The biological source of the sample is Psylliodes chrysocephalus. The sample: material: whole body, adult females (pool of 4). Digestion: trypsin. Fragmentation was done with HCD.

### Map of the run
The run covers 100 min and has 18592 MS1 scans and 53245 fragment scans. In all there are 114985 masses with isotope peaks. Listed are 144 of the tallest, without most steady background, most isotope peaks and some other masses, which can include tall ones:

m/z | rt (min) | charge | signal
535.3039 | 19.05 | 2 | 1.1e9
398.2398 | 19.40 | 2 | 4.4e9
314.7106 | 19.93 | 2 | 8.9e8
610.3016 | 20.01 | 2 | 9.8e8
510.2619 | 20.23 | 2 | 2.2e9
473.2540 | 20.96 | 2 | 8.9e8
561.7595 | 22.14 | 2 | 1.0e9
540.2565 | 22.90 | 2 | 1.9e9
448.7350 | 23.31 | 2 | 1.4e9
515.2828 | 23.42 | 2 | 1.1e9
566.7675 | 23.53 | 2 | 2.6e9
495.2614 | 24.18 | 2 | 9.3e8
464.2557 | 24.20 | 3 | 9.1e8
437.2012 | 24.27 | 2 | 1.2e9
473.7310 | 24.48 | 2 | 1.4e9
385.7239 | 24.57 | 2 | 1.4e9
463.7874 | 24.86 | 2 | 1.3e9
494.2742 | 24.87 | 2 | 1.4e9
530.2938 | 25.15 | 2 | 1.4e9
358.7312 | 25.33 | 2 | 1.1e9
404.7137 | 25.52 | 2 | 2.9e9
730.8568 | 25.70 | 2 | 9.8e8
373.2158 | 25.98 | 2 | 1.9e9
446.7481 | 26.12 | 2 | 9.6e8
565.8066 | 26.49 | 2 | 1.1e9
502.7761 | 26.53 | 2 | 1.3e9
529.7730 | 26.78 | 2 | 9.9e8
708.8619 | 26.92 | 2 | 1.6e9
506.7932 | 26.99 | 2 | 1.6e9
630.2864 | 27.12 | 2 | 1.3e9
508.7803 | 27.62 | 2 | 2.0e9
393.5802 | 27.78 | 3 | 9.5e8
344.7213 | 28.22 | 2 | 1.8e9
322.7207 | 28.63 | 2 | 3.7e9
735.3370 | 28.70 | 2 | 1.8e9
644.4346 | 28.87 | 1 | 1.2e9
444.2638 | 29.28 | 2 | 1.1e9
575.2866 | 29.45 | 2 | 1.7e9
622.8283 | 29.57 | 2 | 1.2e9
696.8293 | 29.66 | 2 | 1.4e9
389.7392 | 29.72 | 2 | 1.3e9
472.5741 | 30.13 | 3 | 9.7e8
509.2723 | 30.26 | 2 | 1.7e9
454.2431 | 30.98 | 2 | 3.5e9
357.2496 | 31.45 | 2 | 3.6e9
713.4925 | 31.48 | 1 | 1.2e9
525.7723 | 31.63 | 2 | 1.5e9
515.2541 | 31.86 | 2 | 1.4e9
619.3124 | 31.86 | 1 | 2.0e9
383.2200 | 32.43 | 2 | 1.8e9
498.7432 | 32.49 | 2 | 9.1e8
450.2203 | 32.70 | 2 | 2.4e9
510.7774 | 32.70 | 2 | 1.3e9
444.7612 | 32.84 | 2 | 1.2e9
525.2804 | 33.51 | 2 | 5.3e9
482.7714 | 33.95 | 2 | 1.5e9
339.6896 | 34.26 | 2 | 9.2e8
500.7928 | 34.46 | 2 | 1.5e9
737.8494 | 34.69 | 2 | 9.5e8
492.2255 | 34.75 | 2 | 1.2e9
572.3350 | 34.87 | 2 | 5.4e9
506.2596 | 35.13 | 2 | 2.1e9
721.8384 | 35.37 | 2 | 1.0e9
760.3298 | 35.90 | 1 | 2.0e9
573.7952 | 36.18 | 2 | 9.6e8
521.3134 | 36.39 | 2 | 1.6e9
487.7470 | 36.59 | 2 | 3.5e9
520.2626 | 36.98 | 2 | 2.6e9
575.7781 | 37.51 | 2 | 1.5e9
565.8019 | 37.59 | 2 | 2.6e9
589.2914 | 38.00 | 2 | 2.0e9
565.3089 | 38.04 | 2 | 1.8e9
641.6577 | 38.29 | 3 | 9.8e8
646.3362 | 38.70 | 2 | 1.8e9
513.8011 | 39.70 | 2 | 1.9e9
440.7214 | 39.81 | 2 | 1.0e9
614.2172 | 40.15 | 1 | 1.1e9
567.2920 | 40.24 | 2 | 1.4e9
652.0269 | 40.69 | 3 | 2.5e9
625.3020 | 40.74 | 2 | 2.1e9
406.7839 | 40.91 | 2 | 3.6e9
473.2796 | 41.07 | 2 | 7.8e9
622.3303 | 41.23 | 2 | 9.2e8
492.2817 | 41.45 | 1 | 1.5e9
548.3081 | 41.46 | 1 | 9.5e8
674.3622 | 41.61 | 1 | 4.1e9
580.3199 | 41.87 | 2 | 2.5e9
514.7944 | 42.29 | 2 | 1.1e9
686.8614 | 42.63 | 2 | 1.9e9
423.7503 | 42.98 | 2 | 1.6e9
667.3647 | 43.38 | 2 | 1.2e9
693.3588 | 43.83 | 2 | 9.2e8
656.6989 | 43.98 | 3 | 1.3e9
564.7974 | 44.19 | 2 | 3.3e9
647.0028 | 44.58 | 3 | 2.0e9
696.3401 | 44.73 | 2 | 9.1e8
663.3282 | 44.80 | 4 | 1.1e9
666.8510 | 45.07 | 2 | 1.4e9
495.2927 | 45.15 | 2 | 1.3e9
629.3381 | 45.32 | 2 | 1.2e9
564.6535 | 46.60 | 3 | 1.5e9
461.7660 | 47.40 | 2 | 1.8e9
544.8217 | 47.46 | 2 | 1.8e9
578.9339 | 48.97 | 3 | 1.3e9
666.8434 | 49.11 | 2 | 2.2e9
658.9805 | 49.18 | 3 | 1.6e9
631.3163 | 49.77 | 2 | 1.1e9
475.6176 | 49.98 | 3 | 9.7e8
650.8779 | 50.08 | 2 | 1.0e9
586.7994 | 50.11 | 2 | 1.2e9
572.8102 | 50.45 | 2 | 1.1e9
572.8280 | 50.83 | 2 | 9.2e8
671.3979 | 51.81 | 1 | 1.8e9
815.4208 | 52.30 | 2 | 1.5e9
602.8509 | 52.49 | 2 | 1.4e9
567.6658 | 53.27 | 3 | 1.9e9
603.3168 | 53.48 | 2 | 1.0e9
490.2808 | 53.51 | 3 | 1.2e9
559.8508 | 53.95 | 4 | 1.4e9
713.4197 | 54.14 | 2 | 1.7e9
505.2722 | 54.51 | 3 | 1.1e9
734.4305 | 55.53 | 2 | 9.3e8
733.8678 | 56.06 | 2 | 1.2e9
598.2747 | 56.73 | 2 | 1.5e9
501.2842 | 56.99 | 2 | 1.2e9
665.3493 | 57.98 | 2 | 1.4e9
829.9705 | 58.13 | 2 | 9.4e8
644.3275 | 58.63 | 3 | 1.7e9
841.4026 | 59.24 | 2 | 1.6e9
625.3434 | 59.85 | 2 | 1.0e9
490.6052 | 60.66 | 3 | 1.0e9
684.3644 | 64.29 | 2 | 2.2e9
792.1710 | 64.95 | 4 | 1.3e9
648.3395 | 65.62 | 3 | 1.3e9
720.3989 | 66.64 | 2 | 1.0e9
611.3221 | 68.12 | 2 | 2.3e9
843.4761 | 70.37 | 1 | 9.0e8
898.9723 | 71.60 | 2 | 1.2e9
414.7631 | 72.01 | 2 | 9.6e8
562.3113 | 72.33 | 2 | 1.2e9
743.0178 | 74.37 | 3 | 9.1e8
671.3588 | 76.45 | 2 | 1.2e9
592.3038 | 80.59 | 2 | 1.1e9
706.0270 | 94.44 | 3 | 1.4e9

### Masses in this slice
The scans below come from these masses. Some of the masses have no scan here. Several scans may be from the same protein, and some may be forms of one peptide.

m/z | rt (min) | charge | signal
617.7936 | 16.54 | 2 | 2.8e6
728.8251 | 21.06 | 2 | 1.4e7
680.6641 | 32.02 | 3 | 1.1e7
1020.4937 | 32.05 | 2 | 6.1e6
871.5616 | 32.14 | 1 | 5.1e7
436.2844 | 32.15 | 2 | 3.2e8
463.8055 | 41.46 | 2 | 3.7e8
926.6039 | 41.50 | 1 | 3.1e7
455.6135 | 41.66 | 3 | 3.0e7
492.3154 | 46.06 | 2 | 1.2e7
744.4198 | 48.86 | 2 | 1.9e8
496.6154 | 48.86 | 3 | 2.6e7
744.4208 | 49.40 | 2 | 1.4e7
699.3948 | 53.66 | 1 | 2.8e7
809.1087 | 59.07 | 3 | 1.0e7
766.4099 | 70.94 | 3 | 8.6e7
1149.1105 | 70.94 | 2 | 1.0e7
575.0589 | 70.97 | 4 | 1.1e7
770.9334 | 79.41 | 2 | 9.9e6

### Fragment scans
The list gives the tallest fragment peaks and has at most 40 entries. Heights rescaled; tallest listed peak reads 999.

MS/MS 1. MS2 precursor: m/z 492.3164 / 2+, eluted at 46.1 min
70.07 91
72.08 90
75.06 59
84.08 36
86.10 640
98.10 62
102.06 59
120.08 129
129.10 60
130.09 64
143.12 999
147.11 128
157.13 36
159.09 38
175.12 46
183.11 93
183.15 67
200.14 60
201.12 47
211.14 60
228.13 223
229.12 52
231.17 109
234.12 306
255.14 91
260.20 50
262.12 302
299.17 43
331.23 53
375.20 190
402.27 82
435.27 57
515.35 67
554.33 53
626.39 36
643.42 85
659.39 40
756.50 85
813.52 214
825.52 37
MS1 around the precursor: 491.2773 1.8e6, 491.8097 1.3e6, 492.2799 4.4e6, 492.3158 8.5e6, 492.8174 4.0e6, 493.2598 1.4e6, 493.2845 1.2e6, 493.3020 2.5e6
Identified fragments:
147.11,y1
260.20,y2
331.23,y3
402.27,y4
515.35,y5
643.42,y6
756.50,y7
813.52,y8
228.13,b2
129.10,y1-H2O
130.09,y1-NH3
626.39,y6-NH3
143.12,a1
200.14,a2
299.17,int(GLQ)
84.08,imm. K-NH3
86.10,imm. L/I
Putative IDs:
  [Carbamidomethyl]-IGLQIAAIK (confidence 0.85)

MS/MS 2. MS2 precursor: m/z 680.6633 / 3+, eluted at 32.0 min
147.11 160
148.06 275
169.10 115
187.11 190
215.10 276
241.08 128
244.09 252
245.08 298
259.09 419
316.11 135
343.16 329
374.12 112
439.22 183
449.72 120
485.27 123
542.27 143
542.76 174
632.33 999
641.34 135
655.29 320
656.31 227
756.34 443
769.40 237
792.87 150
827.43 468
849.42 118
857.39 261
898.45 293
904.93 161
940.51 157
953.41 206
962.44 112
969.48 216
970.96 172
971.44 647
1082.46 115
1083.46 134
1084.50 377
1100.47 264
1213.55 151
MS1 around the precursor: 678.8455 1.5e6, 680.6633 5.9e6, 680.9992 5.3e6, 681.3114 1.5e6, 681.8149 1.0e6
Identified fragments:
147.11,y1
439.22,y3
655.29,y5
756.34,y6
857.39,y7
971.44,y8
1100.47,y9
1213.55,y10
792.87,y13 2+
849.42,y14 2+
970.96,y16 2+
215.10,b2
343.16,b3
827.43,b7
940.51,b8
1082.46,y9-H2O
904.93,y15-NH3 2+
962.44,y16-NH3 2+
187.11,a2
244.09,int(DQ)
485.27,int(DQIK)
1083.46,y9-H2O iso1
Putative IDs:
  VDQIKDQIENTTSEYEK (confidence 0.99)
Likely interfering peptide: FGSHINLEADEE (2+), giving y1 148.06, b5 542.27, b7 769.40, b8 898.45, b9 969.48, b10 1084.50

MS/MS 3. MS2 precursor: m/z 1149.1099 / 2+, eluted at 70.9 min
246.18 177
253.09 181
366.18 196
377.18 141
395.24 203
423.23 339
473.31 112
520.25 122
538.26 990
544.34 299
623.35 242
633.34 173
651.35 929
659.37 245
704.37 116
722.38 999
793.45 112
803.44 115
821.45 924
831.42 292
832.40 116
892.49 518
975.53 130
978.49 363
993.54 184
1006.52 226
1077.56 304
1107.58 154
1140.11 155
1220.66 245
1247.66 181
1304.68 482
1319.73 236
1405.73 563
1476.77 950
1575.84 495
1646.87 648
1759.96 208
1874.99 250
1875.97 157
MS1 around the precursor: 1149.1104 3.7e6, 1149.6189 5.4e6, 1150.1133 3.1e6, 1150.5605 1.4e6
Identified fragments:
246.18,y2
473.31,y4
544.34,y5
659.37,y6
831.42,y8
978.49,y9
1077.56,y10
1247.66,y12
1304.68,y13
1405.73,y14
1476.77,y15
1575.84,y16
1646.87,y17
1759.96,y18
1874.99,y19
1006.52,y20 2+
423.23,b4
538.26,b5
651.35,b6
722.38,b7
821.45,b8
892.49,b9
993.54,b10
1107.58,b12
1220.66,b13
1319.73,b14
520.25,b5-H2O
633.34,b6-H2O
704.37,b7-H2O
803.44,b8-H2O
975.53,b10-H2O
395.24,a4
623.35,a6
793.45,a8
1140.11,precursor-H2O 2+
253.09,int(HD)
366.18,int(LHD)
Putative IDs:
  ATLHDIAVATGGIVFGDDANIVK (confidence 0.99)

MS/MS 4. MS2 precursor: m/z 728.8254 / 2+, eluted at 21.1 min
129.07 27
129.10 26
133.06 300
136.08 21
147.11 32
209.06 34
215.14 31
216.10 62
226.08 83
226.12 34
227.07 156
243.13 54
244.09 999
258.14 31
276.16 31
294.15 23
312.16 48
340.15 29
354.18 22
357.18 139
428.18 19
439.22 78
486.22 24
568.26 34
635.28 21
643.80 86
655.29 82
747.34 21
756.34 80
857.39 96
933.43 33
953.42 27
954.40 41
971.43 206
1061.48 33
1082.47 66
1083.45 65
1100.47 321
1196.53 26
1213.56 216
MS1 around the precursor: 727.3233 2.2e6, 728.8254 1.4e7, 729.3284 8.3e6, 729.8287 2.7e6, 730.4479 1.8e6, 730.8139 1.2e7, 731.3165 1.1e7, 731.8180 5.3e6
Relative to scan 2, this peptide measures about 583.33 Da lighter. The peaks in common include that scan's y1, y3, y5, y6, y7, y8, y9 and y10. Shifted by that mass: scan 2's b7 to 244.09 (b2 here), b8 to 357.18 (b3 here).
Identified fragments:
147.11,y1
276.16,y2
439.22,y3
568.26,y4
655.29,y5
756.34,y6
857.39,y7
971.43,y8
1100.47,y9
1213.56,y10
244.09,b2
357.18,b3
486.22,b4
129.10,y1-H2O
258.14,y2-H2O
953.42,y8-H2O
954.40,y8-NH3
1082.47,y9-H2O
1083.45,y9-NH3
1196.53,y10-NH3
226.08,b2-H2O
227.07,b2-NH3
340.15,b3-NH3
216.10,a2
215.14,int(IE-CO)
243.13,int(IE)
136.08,imm. Y
Putative IDs:
  DQIENTTSEYEK (confidence 0.99)

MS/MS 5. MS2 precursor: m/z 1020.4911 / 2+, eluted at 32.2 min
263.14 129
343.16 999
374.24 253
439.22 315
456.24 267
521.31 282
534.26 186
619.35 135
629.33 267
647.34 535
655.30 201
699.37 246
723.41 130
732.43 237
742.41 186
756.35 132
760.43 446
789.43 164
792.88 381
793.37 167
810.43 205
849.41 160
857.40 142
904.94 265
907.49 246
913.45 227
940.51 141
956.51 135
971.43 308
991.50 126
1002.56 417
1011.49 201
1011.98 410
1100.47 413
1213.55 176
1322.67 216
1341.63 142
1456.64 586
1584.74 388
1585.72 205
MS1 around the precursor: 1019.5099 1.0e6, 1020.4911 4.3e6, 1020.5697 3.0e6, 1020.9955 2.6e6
Same neutral mass as scan 2, in a different charge state and at about the same time. The peaks in common include scan 2's y5, y6, y7, y8, y9, y10, y13 2+ and y14 2+.
Identified fragments:
439.22,y3
655.30,y5
756.35,y6
857.40,y7
971.43,y8
1100.47,y9
1213.55,y10
1341.63,y11
1456.64,y12
1584.74,y13
792.88,y13 2+
849.41,y14 2+
913.45,y15 2+
343.16,b3
456.24,b4
699.37,b6
940.51,b8
904.94,y15-NH3 2+
1011.49,precursor-H2O 2+
1011.98,precursor-NH3 2+
Putative IDs:
  VDQIKDQIENTTSEYEK (confidence 0.99)

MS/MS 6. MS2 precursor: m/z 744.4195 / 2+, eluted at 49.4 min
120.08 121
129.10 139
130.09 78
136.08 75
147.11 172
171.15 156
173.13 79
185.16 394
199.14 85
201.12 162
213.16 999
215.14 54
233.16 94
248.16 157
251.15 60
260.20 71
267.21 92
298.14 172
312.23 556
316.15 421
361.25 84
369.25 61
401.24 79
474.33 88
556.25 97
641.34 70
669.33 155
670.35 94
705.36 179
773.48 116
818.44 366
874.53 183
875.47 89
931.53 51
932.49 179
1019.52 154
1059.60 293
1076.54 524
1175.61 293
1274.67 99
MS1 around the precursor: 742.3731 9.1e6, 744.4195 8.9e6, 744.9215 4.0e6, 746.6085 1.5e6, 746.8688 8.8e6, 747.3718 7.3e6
Identified fragments:
147.11,y1
248.16,y2
361.25,y3
474.33,y4
773.48,y7
874.53,y8
1059.60,y10
201.12,b2
316.15,b3
129.10,y1-H2O
130.09,y1-NH3
298.14,b3-H2O
173.13,a2
Putative IDs:
  LSDLGQTGEILITK (confidence 0.99)
Likely interfering peptide: VLVVGSGGIGC[Carbamidomethyl]EVLK (2+), giving b2 213.16, y2 260.20, b3 312.23, y6 705.36, y7 818.44, y8 875.47, y9 932.49, y10 1019.52, y11 1076.54, y12 1175.61, y13 1274.67

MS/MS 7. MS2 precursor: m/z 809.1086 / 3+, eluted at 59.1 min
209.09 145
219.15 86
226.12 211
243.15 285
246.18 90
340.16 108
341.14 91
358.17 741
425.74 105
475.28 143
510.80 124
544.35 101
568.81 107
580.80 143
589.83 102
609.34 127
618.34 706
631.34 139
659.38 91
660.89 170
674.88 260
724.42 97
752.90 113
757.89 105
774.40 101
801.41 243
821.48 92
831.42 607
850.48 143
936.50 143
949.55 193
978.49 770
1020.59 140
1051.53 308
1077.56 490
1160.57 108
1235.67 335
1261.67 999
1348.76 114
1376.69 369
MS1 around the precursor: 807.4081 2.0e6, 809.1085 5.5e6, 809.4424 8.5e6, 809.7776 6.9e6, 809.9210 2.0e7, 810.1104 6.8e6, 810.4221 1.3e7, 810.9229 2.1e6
Compared with scan 3, the neutral mass is about 128.10 Da heavier. The peaks in common include scan 3's y2, y5, y6, y8, y9 and y10. Shifted by that mass: scan 3's b7 to 850.48 (b8 here), b8 to 949.55 (b9 here), b9 to 1020.59 (b10 here), b12 to 1235.67 (b13 here), b13 to 1348.76 (b14 here).
Identified fragments:
246.18,y2
544.35,y5
659.38,y6
774.40,y7
831.42,y8
978.49,y9
1077.56,y10
850.48,b8
425.74,b8 2+
949.55,b9
475.28,b9 2+
1020.59,b10
510.80,b10 2+
589.83,b12 2+
1235.67,b13
618.34,b13 2+
1348.76,b14
674.88,b14 2+
724.42,b15 2+
609.34,b13-H2O 2+
Putative IDs:
  KATLHDIAVATGGIVFGDDANIVK (confidence 0.99)

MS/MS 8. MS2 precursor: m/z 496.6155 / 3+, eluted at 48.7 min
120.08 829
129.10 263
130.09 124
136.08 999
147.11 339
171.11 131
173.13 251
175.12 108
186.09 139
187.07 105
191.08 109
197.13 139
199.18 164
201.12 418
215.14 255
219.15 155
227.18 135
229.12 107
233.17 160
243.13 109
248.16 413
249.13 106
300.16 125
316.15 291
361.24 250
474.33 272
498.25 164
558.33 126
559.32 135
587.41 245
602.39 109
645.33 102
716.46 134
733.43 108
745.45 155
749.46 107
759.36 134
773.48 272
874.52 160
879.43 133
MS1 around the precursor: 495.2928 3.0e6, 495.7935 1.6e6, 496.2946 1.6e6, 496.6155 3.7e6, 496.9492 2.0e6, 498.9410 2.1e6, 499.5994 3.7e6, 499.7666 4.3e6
Same neutral mass as scan 6, at another charge. Recurring here: scan 6's b2, b3, y1, y2, y3, y4, y7 and y8.
Identified fragments:
147.11,y1
248.16,y2
361.24,y3
474.33,y4
587.41,y5
716.46,y6
773.48,y7
874.52,y8
201.12,b2
316.15,b3
129.10,y1-H2O
130.09,y1-NH3
173.13,a2
300.16,int(GEI)
Putative IDs:
  LSDLGQTGEILITK (confidence 0.99)

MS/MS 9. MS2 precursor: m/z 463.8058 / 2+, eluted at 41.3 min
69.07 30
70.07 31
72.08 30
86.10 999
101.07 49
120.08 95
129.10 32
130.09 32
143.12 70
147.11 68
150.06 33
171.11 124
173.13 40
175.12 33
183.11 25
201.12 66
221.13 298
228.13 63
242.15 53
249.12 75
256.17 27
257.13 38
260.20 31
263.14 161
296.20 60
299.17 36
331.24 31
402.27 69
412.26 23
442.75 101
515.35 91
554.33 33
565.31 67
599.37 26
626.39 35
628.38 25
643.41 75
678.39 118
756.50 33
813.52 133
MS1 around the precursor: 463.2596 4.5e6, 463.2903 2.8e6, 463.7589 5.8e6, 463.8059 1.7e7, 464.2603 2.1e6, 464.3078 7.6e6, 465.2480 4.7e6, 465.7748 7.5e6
Against scan 1, this peptide measures about 57.02 Da lighter. The peaks in common include that scan's y1, y2, y3, y4, y5, y6, y7 and y8. Moved by the same mass: scan 1's b2 to 171.11.
Identified fragments:
147.11,y1
260.20,y2
331.24,y3
402.27,y4
515.35,y5
643.41,y6
756.50,y7
813.52,y8
171.11,b2
412.26,b4
129.10,y1-H2O
130.09,y1-NH3
626.39,y6-NH3
143.12,a2
242.15,int(LQ)
256.17,int(IAA)
299.17,int(GLQ)
86.10,imm. L/I
101.07,imm. Q
Putative IDs:
  IGLQIAAIK (confidence 0.99)

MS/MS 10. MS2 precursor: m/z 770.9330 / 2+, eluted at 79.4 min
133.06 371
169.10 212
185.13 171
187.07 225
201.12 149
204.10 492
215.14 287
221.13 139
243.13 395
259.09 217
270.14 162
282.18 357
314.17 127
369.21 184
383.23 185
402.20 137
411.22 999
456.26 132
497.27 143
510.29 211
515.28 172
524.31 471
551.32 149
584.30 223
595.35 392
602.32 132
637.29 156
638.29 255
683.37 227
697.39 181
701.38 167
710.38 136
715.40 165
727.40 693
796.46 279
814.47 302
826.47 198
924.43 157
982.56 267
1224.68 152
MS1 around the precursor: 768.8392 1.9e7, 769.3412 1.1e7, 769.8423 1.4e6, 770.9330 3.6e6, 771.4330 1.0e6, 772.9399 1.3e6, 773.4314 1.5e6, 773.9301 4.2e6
Identified fragments:
133.06,y1
204.10,y2
727.40,y7
826.47,y8
201.12,b2
515.28,b5
602.32,b6
715.40,b7
814.47,b8
982.56,b10
1224.68,b12
187.07,y2-NH3
270.14,b3-H2O
369.21,b4-H2O
497.27,b5-H2O
584.30,b6-H2O
697.39,b7-H2O
796.46,b8-H2O
169.10,int(PA)
185.13,int(AL)
215.14,int(LE-CO)
243.13,int(LE)
282.18,int(PAL)
314.17,int(ALE)
402.20,int(SSVQ)
411.22,int(PALE)
524.31,int(PALEL)
595.35,int(PALELA)
Putative IDs:
  ISSVQSIVPALELAN (confidence 0.99)

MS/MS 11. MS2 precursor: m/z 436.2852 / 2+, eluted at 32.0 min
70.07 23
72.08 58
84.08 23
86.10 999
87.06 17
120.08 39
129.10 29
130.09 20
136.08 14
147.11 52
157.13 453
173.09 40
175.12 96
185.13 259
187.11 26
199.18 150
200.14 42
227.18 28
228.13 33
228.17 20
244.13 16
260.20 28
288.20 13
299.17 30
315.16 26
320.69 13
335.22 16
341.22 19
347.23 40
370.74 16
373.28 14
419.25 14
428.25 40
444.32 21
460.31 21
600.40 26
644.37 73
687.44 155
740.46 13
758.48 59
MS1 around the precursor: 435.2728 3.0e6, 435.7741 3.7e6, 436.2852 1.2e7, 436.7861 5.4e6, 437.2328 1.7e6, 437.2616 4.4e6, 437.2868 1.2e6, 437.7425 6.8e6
Identified fragments:
147.11,y1
260.20,y2
373.28,y3
444.32,y4
600.40,y6
687.44,y7
758.48,y8
185.13,b2
428.25,b5
129.10,y1-H2O
130.09,y1-NH3
335.22,y7-H2O 2+
370.74,y8-H2O 2+
157.13,a2
199.18,int(LL-CO)
227.18,int(LL)
228.13,int(GVA)
244.13,int(SGV)
315.16,int(ASGV)
341.22,int(GVAL)
72.08,imm. V
84.08,imm. K-NH3
86.10,imm. L/I
Putative IDs:
  LASGVALLK (confidence 0.99)

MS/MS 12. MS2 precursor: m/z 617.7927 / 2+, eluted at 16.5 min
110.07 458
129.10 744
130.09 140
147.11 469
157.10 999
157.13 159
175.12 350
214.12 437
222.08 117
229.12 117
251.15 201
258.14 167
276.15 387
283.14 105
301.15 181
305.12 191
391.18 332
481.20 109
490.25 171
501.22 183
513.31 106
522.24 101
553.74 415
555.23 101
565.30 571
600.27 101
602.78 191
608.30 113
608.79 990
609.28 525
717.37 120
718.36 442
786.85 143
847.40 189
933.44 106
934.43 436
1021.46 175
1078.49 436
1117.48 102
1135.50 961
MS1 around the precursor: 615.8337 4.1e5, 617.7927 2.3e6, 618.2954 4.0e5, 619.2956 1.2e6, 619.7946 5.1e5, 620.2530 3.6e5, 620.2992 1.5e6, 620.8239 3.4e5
Identified fragments:
147.11,y1
276.15,y2
391.18,y3
490.25,y4
718.36,y6
847.40,y7
934.43,y8
1021.46,y9
1078.49,y10
1135.50,y11
157.10,b2
214.12,b3
301.15,b4
130.09,y1-NH3
258.14,y2-H2O
1117.48,y11-H2O
283.14,b4-H2O
129.10,a2
608.79,precursor-H2O 2+
609.28,precursor-NH3 2+
229.12,int(EV)
Putative IDs:
  VGGSSEVEVN[Deamidated]EK (confidence 0.99)

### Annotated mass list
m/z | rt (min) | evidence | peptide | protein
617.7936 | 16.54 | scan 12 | VGGSSEVEVN[Deamidated]EK | Heat shock protein 60 (A0A9P0CME0)
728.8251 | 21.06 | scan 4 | DQIENTTSEYEK | Heat shock protein 60 (A0A9P0CME0)
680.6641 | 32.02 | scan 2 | VDQIKDQIENTTSEYEK | Heat shock protein 60 (A0A9P0CME0)
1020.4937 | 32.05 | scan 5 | VDQIKDQIENTTSEYEK | Heat shock protein 60 (A0A9P0CME0)
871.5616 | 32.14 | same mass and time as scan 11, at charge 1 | LASGVALLK | Heat shock protein 60 (A0A9P0CME0)
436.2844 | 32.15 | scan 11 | LASGVALLK | Heat shock protein 60 (A0A9P0CME0)
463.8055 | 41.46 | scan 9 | IGLQIAAIK | Heat shock protein 60 (A0A9P0CME0)
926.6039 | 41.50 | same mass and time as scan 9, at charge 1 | IGLQIAAIK | Heat shock protein 60 (A0A9P0CME0)
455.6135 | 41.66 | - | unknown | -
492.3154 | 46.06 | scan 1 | [Carbamidomethyl]-IGLQIAAIK | Heat shock protein 60 (A0A9P0CME0)
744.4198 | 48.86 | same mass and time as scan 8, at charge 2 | LSDLGQTGEILITK | Heat shock protein 60 (A0A9P0CME0)
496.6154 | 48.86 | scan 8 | LSDLGQTGEILITK | Heat shock protein 60 (A0A9P0CME0)
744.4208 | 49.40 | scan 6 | LSDLGQTGEILITK | Heat shock protein 60 (A0A9P0CME0)
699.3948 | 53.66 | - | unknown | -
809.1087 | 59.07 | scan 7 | KATLHDIAVATGGIVFGDDANIVK | Heat shock protein 60 (A0A9P0CME0)
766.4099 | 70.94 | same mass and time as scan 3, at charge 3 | ATLHDIAVATGGIVFGDDANIVK | Heat shock protein 60 (A0A9P0CME0)
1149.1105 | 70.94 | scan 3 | ATLHDIAVATGGIVFGDDANIVK | Heat shock protein 60 (A0A9P0CME0)
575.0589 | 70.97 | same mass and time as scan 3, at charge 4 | ATLHDIAVATGGIVFGDDANIVK | Heat shock protein 60 (A0A9P0CME0)
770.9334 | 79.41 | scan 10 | ISSVQSIVPALELAN | Heat shock protein 60 (A0A9P0CME0)

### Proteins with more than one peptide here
- Scans 1, 2, 3, 4, 5, 6, 7, 8, 9, 10, 11 and 12: 9 peptides of Heat shock protein 60 (PSYICH_LOCUS5793, A0A9P0CME0). These scans cover residues 251-265, 293-301, 310-333, 339-352, 371-387 and 397-417 of its 573 residues.